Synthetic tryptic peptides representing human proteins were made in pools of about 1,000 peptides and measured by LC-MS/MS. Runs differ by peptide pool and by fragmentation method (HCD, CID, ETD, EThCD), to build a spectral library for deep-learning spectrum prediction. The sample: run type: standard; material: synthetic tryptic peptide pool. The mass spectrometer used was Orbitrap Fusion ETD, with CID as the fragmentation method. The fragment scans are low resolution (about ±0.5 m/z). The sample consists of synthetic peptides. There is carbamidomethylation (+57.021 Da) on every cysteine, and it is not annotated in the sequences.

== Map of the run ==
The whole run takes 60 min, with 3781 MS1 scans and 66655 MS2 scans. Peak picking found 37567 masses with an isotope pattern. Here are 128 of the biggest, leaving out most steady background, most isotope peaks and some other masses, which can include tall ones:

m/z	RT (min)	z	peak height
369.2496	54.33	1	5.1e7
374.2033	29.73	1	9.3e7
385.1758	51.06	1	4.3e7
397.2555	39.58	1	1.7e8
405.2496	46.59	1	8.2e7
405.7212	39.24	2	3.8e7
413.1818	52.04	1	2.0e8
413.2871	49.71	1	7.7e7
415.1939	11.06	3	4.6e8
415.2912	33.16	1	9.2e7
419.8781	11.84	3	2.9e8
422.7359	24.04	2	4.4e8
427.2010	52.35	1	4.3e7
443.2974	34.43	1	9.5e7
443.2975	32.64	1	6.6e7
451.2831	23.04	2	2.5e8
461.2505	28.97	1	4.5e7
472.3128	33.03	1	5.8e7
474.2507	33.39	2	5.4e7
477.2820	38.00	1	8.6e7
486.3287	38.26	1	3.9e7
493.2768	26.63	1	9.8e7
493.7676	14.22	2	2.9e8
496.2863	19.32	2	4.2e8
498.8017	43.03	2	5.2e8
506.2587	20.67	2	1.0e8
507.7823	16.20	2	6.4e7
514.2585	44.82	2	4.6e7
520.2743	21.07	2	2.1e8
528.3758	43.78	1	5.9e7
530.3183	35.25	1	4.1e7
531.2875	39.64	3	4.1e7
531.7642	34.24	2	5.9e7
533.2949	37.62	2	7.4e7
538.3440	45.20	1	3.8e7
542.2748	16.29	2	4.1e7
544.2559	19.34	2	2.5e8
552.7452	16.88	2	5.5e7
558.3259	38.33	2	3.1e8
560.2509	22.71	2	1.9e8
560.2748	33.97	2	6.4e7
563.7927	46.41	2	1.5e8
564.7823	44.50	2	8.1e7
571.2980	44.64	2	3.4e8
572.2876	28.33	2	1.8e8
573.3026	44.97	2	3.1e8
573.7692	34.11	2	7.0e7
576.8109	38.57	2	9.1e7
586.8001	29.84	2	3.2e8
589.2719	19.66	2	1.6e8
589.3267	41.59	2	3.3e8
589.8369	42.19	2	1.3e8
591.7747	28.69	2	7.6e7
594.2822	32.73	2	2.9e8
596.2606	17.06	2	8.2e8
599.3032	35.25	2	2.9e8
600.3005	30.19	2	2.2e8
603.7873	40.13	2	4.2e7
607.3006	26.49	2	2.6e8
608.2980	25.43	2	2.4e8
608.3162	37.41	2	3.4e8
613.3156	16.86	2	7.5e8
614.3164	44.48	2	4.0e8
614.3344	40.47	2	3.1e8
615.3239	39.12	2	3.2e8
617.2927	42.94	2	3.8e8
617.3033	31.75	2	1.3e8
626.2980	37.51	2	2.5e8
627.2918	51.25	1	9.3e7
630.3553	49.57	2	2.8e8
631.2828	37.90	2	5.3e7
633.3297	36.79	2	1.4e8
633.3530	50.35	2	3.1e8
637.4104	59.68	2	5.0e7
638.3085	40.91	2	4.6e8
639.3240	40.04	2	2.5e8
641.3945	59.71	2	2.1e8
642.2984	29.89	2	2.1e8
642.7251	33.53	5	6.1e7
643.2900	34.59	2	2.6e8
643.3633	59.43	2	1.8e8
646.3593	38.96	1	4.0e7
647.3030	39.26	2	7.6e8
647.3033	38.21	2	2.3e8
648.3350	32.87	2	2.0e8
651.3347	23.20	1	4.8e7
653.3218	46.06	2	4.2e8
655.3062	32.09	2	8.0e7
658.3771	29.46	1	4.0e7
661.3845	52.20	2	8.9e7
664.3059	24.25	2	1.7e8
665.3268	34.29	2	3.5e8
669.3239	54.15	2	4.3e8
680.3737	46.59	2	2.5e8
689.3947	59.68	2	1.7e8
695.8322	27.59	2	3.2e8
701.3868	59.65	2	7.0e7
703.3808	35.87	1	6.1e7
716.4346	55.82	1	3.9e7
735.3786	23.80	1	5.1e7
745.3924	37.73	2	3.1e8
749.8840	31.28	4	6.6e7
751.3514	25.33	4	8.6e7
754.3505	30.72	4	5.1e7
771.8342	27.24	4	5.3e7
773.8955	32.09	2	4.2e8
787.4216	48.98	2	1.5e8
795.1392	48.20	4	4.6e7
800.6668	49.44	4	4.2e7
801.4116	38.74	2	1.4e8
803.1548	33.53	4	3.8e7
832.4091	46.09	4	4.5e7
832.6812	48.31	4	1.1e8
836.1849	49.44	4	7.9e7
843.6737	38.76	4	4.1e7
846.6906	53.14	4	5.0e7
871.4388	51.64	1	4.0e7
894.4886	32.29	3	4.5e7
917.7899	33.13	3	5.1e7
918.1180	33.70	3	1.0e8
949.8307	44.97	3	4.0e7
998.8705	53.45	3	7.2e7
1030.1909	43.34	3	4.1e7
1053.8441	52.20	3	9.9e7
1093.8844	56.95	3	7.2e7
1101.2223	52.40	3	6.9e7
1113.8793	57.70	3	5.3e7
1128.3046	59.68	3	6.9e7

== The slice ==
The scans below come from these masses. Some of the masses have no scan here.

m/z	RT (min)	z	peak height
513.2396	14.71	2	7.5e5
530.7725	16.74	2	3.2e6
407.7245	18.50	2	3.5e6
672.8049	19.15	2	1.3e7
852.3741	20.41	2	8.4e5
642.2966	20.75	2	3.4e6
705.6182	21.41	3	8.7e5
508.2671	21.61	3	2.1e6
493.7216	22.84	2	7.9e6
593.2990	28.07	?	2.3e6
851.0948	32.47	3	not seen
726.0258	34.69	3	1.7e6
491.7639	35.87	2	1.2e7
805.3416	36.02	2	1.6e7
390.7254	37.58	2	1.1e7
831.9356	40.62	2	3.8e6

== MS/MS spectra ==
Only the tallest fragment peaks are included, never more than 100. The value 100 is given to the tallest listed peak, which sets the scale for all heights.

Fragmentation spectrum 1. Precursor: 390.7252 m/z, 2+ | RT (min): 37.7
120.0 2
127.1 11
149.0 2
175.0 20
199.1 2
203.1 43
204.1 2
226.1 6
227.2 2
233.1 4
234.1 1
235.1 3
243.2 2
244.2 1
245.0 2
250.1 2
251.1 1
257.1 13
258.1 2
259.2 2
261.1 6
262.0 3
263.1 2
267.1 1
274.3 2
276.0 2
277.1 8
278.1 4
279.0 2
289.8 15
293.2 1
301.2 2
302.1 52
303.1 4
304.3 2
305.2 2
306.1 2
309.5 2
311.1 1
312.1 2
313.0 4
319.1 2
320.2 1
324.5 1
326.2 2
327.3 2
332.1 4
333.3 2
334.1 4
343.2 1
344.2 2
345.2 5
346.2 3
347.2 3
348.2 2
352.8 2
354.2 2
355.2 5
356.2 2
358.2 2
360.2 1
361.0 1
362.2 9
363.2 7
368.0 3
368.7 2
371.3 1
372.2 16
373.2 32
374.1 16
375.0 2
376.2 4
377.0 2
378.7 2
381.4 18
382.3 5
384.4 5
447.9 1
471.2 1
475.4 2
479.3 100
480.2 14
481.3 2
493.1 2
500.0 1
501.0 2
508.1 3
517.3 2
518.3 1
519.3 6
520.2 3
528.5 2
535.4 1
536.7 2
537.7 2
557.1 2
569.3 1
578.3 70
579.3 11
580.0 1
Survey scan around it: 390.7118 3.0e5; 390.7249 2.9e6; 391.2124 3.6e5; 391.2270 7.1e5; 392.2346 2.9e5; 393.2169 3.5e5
Peak labels: 479.3 y4+, 578.3 y5+, 302.1 b3+, 203.1 b2+, 175.0 a2+, 289.8 y5++, 480.2 y4+ M+1, 579.3 y5+ M+1
Interpretation: AMVPLLH
Confidence in the match: strong, 95%

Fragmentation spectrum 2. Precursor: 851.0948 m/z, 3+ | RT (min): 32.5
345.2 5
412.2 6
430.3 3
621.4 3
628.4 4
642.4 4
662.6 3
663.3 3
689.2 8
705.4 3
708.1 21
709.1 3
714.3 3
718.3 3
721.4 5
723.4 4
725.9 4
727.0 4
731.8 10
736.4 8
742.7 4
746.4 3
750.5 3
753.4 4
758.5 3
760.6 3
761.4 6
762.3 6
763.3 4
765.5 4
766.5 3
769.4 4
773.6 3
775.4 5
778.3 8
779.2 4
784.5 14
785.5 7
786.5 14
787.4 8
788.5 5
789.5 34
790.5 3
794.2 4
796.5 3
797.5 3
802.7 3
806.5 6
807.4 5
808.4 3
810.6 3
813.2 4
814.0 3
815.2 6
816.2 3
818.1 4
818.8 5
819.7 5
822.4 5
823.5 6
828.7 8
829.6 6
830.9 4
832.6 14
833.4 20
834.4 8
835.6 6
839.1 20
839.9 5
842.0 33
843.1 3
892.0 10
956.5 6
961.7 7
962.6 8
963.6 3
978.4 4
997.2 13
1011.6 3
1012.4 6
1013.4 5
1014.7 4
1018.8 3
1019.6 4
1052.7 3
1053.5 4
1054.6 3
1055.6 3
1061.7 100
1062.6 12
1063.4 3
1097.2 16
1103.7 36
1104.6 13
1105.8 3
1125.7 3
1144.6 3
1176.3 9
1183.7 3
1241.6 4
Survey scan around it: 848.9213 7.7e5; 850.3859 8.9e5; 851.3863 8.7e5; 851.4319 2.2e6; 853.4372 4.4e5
Peak labels: 1061.7 y23++, 842.0 b20++, 708.1 y23+++, 1097.2 y24++, 997.2 b11+, 892.0 y20++, 731.8 y24+++, 778.3 y17++, 430.3 b5+
Interpretation: GTAEAPLENGGGGDSGAGALERGVAPIK
Confidence in the match: strong, 90%

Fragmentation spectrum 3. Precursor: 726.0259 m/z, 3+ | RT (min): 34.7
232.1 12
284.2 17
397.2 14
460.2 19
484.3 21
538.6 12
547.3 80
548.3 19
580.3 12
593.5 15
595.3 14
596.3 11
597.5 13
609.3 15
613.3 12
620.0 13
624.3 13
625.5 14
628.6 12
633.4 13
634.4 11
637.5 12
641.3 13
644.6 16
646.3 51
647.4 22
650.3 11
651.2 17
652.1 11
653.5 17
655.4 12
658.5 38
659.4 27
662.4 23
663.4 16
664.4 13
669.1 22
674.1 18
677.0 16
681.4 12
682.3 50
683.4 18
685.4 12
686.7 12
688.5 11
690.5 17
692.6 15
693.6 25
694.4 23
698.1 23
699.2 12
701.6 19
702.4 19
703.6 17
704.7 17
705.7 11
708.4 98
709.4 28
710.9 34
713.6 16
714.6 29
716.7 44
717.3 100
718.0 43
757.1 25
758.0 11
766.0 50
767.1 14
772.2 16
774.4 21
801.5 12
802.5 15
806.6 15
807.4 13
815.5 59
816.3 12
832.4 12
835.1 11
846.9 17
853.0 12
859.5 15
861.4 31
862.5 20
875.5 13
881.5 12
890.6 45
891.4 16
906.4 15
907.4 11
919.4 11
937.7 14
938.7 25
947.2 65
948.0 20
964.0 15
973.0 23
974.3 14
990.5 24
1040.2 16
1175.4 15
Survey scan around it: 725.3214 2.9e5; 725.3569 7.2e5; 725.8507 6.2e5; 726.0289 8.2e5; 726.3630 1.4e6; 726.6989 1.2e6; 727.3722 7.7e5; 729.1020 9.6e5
Peak labels: 547.3 y5+, 947.2 y17++, 815.5 b14++, 646.3 y6+, 766.0 b13++, 890.6 y16++, 658.5 b11++, 861.4 y8+, 990.5 y9+, 973.0 b17++, 647.4 y6+ M+1, 774.4 y7+, 484.3 b4+, 862.5 y8+ M+1, 548.3 y5+ M+1, 460.2 y4+, 284.2 b2+, 846.9 y15++, 1040.2 y18++, 595.3 y11++, 397.2 b3+, 232.1 y2+
Interpretation: PWLSPKYDAQESQVSLDGR
Confidence in the match: very strong, 99%

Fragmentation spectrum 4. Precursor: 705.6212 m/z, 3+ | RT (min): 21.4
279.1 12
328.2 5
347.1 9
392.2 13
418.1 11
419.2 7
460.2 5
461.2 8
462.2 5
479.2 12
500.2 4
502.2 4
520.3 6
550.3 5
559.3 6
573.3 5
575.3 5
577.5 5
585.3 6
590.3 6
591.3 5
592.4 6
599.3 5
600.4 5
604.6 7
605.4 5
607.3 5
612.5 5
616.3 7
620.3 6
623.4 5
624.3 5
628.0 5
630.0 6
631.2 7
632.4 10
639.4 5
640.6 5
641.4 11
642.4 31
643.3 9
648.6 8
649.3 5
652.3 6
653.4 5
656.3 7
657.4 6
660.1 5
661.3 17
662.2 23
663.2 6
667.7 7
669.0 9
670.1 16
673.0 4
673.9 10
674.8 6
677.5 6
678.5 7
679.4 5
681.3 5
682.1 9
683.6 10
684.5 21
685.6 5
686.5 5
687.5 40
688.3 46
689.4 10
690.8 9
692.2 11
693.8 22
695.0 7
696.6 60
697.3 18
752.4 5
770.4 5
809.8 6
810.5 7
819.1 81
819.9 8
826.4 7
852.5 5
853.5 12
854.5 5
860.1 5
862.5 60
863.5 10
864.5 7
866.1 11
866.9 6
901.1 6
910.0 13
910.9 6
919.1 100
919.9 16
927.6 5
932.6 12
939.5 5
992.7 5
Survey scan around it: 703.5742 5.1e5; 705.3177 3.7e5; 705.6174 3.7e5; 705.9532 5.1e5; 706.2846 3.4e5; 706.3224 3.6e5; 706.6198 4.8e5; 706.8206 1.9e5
Peak labels: 919.1 y18++, 819.1 y16++, 862.5 y17++, 662.2 y19+++, 392.2 b3+, 910.0 y18-H2O++, 479.2 b4+, 853.5 y17-H2O++, 279.1 b2+, 632.4 b18+++
Interpretation: MM(ox)LSPDQAADSDHPSSAHSD
Confidence in the match: weak, 50%
Runners-up: M(ox)MLSPDQAADSDHPSSAHSD [weak, 50%]

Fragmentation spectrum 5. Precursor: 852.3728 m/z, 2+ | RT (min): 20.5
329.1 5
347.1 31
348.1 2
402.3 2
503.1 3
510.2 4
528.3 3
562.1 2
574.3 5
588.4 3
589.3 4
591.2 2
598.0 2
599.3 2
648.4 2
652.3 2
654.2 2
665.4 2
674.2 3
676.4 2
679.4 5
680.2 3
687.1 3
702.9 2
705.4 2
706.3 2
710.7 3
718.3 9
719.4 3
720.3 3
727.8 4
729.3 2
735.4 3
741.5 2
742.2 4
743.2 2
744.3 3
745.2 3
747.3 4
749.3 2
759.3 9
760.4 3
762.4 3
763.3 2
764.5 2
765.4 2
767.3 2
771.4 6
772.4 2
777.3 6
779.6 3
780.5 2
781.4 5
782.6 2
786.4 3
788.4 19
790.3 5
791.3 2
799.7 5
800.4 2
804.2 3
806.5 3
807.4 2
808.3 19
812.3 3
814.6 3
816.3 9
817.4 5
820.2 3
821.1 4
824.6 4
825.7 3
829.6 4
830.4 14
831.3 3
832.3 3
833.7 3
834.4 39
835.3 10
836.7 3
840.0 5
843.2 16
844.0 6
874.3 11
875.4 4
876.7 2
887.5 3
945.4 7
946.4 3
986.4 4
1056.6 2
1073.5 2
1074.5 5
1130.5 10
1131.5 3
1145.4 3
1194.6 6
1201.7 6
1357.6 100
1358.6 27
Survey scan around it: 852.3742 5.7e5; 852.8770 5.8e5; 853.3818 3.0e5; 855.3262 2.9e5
Peak labels: 1357.6 b14+, 347.1 y4+, 1358.6 b14+ M+1, 808.3 y17-H2O++ or y17-NH3++, 843.2 precursor-H2O++, 830.4 b9+, 874.3 y9+, 1130.5 y12+, 759.3 b8+, 718.3 y7+, 945.4 y10+, 1194.6 b13+, 329.1 y4-H2O+, 574.3 b6+, 875.4 y9+ M+1, 510.2 y5+, 986.4 b11+, 742.2 b8-NH3+, 831.3 b9+ M+1, 760.4 b8+ M+1, 1131.5 y12+ M+1, 503.1 b5+, 719.4 y7+ M+1, 887.5 b10+, 812.3 b9-H2O+, 946.4 y10+ M+1, 1073.5 y11+
Interpretation: AACAEAGQAGVHAYPSGS
Confidence in the match: very strong, 99%

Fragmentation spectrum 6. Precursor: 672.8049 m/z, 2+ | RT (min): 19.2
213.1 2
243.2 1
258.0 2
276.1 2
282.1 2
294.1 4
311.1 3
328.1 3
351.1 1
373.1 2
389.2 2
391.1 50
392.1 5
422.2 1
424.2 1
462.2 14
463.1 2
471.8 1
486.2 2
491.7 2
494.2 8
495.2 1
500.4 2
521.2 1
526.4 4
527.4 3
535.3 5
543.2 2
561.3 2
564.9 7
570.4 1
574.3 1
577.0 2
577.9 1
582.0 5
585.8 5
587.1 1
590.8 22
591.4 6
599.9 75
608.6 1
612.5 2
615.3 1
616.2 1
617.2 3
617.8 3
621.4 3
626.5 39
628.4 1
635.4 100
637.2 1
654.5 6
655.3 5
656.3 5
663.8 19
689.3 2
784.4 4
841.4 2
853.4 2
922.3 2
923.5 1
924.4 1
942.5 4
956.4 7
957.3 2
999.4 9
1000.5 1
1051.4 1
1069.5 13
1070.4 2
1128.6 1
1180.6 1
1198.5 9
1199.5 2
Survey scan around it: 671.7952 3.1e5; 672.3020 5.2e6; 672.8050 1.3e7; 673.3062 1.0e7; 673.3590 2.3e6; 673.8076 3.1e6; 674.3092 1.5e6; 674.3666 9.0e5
Peak labels: 635.4 b12++, 599.9 b11++, 626.5 b12-H2O++, 590.8 b11-H2O++, 663.8 precursor-H2O++, 1069.5 b10+, 999.4 y10+, 1198.5 b11+, 956.4 b9+, 564.9 y11++, 656.3 b6+, 784.4 b7+, 942.5 y9+, 328.1 b3-H2O+, 841.4 b8+, 258.0 y3-H2O+, 276.1 y3+, 1070.4 b10+ M+1, 389.2 y4+, 1199.5 b11+ M+1, 957.3 b9+ M+1, 1000.5 y10+ M+1
Interpretation: DTEGPRQGDLEAG
Confidence in the match: very strong, 99%

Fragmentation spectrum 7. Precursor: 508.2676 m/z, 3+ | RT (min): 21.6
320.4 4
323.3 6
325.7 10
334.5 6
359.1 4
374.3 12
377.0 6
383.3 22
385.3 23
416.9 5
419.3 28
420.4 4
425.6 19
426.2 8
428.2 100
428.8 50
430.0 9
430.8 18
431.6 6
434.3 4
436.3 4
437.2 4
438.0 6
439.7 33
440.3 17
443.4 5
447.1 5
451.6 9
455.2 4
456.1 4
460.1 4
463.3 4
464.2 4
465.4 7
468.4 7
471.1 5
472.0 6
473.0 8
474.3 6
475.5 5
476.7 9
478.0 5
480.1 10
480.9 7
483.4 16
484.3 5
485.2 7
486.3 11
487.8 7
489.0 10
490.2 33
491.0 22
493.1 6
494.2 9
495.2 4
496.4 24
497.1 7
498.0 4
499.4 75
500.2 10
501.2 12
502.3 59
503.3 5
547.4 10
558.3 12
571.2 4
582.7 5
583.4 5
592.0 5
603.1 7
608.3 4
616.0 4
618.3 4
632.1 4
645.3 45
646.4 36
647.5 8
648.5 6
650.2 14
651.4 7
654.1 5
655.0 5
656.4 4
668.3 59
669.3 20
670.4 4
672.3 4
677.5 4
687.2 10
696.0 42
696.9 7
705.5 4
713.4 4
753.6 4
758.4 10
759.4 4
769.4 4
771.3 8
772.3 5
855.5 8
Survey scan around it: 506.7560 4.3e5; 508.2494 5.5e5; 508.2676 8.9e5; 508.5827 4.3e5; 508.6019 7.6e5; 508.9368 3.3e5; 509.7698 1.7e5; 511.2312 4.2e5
Peak labels: 428.2 y8++, 502.3 precursor-H2O+++, 668.3 b6+, 645.3 y6+, 696.0 b13++, 439.7 b8++, 383.3 b7++, 669.3 b6+ M+1, 430.8 b8-H2O++, 483.4 b9++, 374.3 b7-H2O++, 558.3 y5+, 758.4 y7+, 547.4 b10++, 855.5 y8+, 759.4 y7+ M+1, 359.1 y3+
Interpretation: TQHTSLPLSKAPEN
Confidence in the match: very strong, 99%

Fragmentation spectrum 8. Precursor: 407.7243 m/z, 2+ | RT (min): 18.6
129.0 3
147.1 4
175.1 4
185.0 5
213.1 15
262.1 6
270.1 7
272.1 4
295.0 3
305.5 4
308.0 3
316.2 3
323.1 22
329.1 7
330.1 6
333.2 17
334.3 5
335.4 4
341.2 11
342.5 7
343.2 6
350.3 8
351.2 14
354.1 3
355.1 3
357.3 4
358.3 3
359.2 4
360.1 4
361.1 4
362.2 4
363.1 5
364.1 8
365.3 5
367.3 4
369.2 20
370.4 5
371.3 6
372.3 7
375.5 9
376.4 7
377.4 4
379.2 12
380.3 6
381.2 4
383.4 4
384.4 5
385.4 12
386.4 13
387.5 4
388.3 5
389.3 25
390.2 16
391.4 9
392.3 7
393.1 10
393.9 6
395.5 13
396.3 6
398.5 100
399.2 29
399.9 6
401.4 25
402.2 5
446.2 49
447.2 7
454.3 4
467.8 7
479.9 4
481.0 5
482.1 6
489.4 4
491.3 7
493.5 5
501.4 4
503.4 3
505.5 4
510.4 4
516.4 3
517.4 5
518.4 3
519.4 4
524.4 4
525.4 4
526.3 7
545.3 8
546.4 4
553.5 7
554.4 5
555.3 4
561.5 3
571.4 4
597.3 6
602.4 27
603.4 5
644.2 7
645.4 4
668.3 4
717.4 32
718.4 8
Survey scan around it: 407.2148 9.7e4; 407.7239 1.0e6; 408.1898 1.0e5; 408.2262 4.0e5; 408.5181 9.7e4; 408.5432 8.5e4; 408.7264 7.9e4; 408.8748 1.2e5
Peak labels: 398.5 precursor-H2O++, 446.2 y4+, 717.4 y7+, 602.4 y6+, 369.2 b4+, 333.2 y3+, 213.1 b2+, 351.2 b4-H2O+, 341.2 a4+, 350.3 y7-H2O++, 545.3 y5+, 718.4 y7+ M+1, 270.1 b3+, 447.2 y4+ M+1, 262.1 y2+, 370.4 b4+ M+1, 603.4 y6+ M+1, 175.1 y1+, 316.2 y3-NH3+
Interpretation: PDGVLASR
Confidence in the match: very strong, 99%

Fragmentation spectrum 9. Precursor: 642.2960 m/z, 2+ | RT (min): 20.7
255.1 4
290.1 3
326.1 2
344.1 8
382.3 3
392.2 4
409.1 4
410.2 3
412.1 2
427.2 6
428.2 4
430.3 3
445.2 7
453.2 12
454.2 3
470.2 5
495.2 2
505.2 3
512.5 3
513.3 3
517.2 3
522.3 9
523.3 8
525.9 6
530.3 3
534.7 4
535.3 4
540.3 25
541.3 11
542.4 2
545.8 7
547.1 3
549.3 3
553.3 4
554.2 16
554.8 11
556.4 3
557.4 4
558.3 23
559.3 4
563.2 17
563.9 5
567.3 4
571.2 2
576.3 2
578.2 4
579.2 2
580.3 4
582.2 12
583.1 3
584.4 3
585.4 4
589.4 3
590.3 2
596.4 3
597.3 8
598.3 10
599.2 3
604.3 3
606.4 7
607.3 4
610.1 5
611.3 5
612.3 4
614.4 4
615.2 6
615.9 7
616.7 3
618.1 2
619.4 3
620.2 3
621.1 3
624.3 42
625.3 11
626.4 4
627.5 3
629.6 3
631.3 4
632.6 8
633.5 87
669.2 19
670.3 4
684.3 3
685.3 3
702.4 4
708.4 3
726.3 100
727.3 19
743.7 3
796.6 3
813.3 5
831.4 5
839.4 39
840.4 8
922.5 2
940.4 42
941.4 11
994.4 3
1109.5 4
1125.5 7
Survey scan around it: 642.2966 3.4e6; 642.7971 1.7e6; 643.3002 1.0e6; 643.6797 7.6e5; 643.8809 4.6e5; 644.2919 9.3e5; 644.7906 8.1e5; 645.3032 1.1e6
Peak labels: 726.3 y6+, 633.5 precursor-H2O++, 940.4 y8+, 839.4 y7+, 540.3 b6-H2O+, 558.3 b6+, 727.3 y6+ M+1, 669.2 y5+, 563.2 y10++, 554.2 y10-H2O++, 582.2 y4+, 453.2 y3+, 541.3 b6-H2O+ M+1, 941.4 y8+ M+1, 598.3 b7-NH3+, 840.4 y7+ M+1, 344.1 b4+, 597.3 b7-H2O+, 445.2 b5+, 1125.5 y10+, 427.2 b5-H2O+, 615.2 b7+, 831.4 b9+, 813.3 b9-H2O+, 1109.5 b11+, 559.3 b6+ M+1, 670.3 y5+ M+1, 702.4 b8+, 290.1 y2+, 708.4 y6-H2O+, 583.1 y4+ M+1, 454.2 y3+ M+1, 994.4 b10+, 684.3 b8-H2O+, 599.2 b7-NH3+ M+1, 922.5 y8-H2O+, 326.1 b4-H2O+
Interpretation: SAGQTLGSEYDR
Confidence in the match: very strong, 99%

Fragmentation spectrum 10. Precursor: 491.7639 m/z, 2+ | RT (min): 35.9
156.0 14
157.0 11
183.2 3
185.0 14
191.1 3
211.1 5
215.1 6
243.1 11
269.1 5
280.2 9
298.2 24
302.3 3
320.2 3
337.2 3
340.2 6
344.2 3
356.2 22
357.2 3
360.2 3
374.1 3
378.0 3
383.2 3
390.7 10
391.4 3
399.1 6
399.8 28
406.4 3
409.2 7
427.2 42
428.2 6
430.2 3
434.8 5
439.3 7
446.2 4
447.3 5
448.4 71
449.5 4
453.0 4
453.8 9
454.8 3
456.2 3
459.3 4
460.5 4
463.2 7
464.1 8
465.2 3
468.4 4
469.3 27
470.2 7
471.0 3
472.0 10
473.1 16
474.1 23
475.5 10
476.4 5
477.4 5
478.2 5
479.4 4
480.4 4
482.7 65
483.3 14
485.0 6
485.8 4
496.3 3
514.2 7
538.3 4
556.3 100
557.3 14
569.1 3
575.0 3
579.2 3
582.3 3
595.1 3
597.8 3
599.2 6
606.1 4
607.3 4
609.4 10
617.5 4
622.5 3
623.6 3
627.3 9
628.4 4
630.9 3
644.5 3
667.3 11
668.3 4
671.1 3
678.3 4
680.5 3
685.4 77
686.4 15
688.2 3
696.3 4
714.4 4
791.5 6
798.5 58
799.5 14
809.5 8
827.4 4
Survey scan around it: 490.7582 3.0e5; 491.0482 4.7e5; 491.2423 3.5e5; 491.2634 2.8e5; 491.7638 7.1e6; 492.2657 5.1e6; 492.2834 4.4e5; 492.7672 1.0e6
Peak labels: 556.3 y5+, 685.4 y6+, 448.4 y8++, 482.7 precursor-H2O++, 798.5 y7+, 427.2 b4+, 399.8 y7++, 469.3 y4+, 298.2 b3+, 356.2 y3+, 686.4 y6+ M+1, 185.0 b2+, 557.3 y5+ M+1, 799.5 y7+ M+1, 156.0 y1+, 667.3 y6-H2O+, 609.4 b6-H2O+, 627.3 b6+, 280.2 b3-H2O+, 809.5 b8-H2O+, 409.2 b4-H2O+, 514.2 b5+, 470.2 y4+ M+1, 428.2 b4+ M+1, 269.1 y2+, 696.3 b7-H2O+, 827.4 b8+, 538.3 y5-H2O+, 628.4 b6+ M+1, 714.4 b7+, 668.3 y6-H2O+ M+1, 357.2 y3+ M+1, 496.3 b5-H2O+
Interpretation: SPLESLSLH
Confidence in the match: very strong, 99%

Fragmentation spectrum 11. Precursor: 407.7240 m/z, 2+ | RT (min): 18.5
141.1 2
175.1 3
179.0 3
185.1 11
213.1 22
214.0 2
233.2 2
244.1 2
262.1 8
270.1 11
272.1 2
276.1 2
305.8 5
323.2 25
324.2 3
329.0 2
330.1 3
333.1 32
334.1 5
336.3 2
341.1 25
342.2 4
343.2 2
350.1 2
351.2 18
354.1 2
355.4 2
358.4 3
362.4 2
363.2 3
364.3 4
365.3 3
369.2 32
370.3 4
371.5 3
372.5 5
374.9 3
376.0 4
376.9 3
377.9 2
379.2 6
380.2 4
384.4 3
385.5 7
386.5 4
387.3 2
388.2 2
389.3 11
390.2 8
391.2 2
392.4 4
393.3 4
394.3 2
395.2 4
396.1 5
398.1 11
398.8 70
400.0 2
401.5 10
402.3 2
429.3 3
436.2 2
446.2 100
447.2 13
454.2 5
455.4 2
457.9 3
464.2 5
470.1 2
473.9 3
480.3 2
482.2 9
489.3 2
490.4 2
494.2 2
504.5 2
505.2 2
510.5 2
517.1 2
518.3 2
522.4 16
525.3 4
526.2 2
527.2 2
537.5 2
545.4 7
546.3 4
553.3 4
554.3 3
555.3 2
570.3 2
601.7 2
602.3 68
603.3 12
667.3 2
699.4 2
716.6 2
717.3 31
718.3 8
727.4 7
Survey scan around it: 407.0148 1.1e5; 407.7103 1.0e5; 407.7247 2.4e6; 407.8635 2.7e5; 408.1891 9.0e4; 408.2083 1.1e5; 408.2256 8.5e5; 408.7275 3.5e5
Same precursor as scan 8 and at about the same time. Recurring here: that scan's b4+, y1+, y2+, y3+, y4+, y5+, y6+ and y7+.
Peak labels: 446.2 y4+, 398.8 precursor-H2O++, 602.3 y6+, 369.2 b4+, 333.1 y3+, 717.3 y7+, 341.1 a4+, 213.1 b2+, 351.2 b4-H2O+, 447.2 y4+ M+1, 603.3 y6+ M+1, 270.1 b3+, 185.1 a2+, 482.2 b5+, 718.3 y7+ M+1, 262.1 y2+, 545.4 y5+, 370.3 b4+ M+1, 553.3 b6+, 175.1 y1+, 244.1 y2-H2O+
Interpretation: PDGVLASR
Confidence in the match: very strong, 99%

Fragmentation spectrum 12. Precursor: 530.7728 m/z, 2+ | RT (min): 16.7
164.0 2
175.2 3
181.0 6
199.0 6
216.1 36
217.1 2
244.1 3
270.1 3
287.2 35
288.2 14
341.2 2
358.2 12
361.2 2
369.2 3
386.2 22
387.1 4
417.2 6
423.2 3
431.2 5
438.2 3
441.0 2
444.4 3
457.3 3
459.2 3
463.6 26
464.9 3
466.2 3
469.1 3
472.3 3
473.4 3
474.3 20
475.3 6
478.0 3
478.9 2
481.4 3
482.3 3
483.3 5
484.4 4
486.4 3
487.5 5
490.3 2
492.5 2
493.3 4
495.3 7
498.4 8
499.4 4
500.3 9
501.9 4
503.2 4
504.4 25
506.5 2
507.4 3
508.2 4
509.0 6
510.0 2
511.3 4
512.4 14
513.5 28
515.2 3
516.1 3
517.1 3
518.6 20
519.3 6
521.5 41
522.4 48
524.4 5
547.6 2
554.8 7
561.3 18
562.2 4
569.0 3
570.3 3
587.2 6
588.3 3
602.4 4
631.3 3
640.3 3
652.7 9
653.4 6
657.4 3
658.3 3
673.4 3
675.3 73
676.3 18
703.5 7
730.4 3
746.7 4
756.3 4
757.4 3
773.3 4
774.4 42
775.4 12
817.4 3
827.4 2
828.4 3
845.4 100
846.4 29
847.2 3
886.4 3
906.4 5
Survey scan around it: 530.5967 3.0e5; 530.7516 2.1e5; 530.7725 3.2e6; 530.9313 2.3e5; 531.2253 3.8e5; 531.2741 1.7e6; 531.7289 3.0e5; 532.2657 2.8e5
Peak labels: 845.4 y8+, 675.3 y6+, 774.4 y7+, 521.5 precursor-H2O++, 216.1 b2+, 287.2 b3+, 846.4 y8+ M+1, 386.2 b4+, 474.3 y4+, 676.3 y6+ M+1, 561.3 y5+, 288.2 y2+, 358.2 a4+, 775.4 y7+ M+1, 500.3 b5+, 587.2 b6+, 199.0 b2-NH3+, 475.3 y4+ M+1, 417.2 y3+, 773.3 b8+, 387.1 b4+ M+1, 562.2 y5+ M+1, 369.2 b4-NH3+, 886.4 b9+, 175.2 y1+, 658.3 y6-NH3+, 588.3 b6+ M+1, 828.4 y8-NH3+, 827.4 y8-H2O+
Interpretation: SQAVNSGELR
Confidence in the match: very strong, 99%

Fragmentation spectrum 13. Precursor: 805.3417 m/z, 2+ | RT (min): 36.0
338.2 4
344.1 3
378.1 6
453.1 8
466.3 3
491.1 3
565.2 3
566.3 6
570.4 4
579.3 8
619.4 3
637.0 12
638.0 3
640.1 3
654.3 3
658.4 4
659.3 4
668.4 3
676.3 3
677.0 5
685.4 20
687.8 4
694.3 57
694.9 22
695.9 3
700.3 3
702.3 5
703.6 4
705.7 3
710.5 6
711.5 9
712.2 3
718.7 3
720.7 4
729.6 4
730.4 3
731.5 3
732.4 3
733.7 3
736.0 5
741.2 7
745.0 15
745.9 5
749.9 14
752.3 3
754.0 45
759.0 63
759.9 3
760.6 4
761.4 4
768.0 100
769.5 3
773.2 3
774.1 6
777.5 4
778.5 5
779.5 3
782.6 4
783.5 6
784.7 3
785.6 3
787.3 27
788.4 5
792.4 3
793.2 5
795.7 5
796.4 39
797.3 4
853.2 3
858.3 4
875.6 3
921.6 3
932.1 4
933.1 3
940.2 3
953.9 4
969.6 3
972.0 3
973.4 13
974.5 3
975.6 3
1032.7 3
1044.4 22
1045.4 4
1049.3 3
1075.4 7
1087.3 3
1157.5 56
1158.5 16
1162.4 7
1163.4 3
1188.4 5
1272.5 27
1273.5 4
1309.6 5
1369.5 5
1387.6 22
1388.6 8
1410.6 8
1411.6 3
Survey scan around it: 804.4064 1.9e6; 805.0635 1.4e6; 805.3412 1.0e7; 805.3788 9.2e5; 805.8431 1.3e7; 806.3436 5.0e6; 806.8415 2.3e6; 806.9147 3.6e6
Peak labels: 768.0 b14++, 759.0 b14-H2O++, 694.3 b13++, 1157.5 b11+, 796.4 precursor-H2O++, 1272.5 b12+, 1044.4 b10+, 1387.6 b13+, 685.4 b13-H2O++, 1158.5 b11+ M+1, 973.4 b9+, 637.0 b12++, 453.1 y4+, 579.3 b11++, 1410.6 y13+, 1388.6 b13+ M+1, 1075.4 y10+, 1162.4 y11+, 566.3 y5+, 1309.6 y12+, 1369.5 b13-H2O+, 1045.4 b10+ M+1, 1273.5 b12+ M+1, 858.3 b8+, 338.2 y3+, 1163.4 y11+ M+1, 752.3 y7+, 974.5 b9+ M+1, 1411.6 y13+ M+1
Interpretation: AQTFSGHEDALDDFG
Confidence in the match: very strong, 99%

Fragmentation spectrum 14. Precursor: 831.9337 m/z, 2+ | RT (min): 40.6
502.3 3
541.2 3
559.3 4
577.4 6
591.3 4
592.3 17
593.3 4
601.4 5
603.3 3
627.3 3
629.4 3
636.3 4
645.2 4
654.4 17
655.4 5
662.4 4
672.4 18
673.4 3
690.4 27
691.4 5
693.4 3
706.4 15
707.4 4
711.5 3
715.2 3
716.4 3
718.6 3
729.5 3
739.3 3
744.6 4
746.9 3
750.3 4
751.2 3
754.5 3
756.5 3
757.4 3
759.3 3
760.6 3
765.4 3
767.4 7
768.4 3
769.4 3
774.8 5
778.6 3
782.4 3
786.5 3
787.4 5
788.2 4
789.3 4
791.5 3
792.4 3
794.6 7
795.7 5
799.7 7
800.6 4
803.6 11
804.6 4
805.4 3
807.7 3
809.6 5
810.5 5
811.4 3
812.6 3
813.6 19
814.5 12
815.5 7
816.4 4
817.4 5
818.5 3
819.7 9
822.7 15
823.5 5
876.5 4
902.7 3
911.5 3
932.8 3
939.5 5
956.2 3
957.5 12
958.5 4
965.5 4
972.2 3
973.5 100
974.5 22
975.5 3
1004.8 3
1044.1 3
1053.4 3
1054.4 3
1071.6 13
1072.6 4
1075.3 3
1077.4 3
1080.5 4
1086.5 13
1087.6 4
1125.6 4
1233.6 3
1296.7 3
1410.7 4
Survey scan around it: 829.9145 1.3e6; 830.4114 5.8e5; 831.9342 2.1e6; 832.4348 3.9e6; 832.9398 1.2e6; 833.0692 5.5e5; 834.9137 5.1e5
Peak labels: 973.5 y9+, 690.4 b7+, 974.5 y9+ M+1, 672.4 b7-H2O+, 592.3 y5+, 822.7 precursor-H2O++, 706.4 y6+, 1086.5 y10+, 1071.6 b11+, 957.5 b10+, 691.4 b7+ M+1, 787.4 b8+, 939.5 b10-H2O+, 1072.6 b11+ M+1, 1087.6 y10+ M+1, 559.3 b6-H2O+, 662.4 a7+, 876.5 y8+, 1410.7 b14+, 707.4 y6+ M+1, 958.5 b10+ M+1, 593.3 y5+ M+1, 673.4 b7-H2O+ M+1, 769.4 b8-H2O+, 1233.6 y11+, 1296.7 b13+
Interpretation: AVASTFIPGLNPQNPH
Confidence in the match: very strong, 99%

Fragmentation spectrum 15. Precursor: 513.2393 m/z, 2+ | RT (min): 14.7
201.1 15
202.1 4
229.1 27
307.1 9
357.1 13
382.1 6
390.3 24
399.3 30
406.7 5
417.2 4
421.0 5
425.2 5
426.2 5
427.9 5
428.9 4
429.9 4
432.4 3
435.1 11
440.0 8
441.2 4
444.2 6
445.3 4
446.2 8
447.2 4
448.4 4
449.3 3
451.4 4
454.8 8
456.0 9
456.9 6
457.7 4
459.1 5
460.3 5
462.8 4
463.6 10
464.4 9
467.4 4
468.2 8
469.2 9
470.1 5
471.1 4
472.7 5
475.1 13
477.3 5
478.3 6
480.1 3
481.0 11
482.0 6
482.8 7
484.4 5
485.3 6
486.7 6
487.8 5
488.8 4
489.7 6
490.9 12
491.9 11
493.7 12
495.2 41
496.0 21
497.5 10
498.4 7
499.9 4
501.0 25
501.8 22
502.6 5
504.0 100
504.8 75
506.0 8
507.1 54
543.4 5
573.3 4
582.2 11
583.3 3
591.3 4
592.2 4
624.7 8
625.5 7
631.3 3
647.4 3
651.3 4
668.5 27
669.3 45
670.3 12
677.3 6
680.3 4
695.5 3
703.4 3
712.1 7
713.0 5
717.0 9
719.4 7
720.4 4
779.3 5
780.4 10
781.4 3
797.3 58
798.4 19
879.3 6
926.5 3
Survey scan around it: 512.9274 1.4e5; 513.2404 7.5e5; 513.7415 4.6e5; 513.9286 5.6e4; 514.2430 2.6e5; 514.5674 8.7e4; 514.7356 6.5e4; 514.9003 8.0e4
Peak labels: 504.0 precursor-H2O++, 797.3 y6+, 669.3 y5+, 399.3 y6++, 229.1 b2+, 390.3 y6-H2O++, 798.4 y6+ M+1, 201.1 a2+, 357.1 b3+, 670.3 y5+ M+1, 582.2 y4+, 435.1 y3+, 463.6 y7++, 307.1 y2+, 444.2 b4+, 879.3 b7+, 779.3 y6-H2O+, 417.2 y3-H2O+, 591.3 b5+, 573.3 b5-H2O+, 583.3 y4+ M+1
Interpretation: VEQSFQCK
Confidence in the match: very strong, 99%

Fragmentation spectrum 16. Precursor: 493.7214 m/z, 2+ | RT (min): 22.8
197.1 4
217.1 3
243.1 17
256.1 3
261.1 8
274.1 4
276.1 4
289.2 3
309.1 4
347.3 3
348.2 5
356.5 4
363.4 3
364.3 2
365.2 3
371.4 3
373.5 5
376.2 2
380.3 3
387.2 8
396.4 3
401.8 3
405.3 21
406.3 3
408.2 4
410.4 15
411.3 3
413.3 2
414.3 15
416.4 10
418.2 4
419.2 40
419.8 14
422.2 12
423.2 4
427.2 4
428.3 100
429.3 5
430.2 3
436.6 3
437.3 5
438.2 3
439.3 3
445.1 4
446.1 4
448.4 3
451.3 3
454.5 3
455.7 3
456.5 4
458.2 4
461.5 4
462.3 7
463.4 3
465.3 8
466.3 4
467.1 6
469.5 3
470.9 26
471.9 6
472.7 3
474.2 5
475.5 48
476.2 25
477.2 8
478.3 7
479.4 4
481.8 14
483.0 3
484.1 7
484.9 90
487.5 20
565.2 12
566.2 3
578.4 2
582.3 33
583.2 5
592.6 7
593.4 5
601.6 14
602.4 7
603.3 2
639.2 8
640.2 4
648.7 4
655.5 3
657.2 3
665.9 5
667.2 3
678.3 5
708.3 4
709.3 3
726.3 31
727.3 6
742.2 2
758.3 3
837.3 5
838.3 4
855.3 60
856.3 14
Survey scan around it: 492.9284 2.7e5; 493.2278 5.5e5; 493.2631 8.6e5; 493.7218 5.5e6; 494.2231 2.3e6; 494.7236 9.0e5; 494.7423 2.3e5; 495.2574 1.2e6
Peak labels: 428.3 b8++, 484.9 precursor-H2O++, 855.3 b8+, 582.3 b5+, 726.3 b7+, 405.3 y4+, 243.1 y2-H2O+, 856.3 b8+ M+1, 422.2 b4+, 565.2 y5+, 261.1 y2+, 639.2 b6+, 387.2 y4-H2O+, 727.3 b7+ M+1, 583.2 b5+ M+1, 837.3 b8-H2O+, 348.2 y3+, 678.3 y6+, 708.3 b7-H2O+, 309.1 b3+, 640.2 b6+ M+1, 423.2 b4+ M+1, 566.2 y5+ M+1, 406.3 y4+ M+1
Interpretation: GNHLCGSEL
Confidence in the match: very strong, 99%

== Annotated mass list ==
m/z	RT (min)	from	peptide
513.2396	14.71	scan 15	VEQSFQCK
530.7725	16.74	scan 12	SQAVNSGELR
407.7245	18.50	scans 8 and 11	PDGVLASR
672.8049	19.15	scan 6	DTEGPRQGDLEAG
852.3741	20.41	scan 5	AACAEAGQAGVHAYPSGS
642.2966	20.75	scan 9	SAGQTLGSEYDR
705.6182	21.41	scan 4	MM(ox)LSPDQAADSDHPSSAHSD (site uncertain)
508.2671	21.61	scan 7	TQHTSLPLSKAPEN
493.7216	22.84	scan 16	GNHLCGSEL
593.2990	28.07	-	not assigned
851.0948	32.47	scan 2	GTAEAPLENGGGGDSGAGALERGVAPIK
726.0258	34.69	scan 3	PWLSPKYDAQESQVSLDGR
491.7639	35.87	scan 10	SPLESLSLH
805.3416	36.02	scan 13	AQTFSGHEDALDDFG
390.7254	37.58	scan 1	AMVPLLH
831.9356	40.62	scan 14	AVASTFIPGLNPQNPH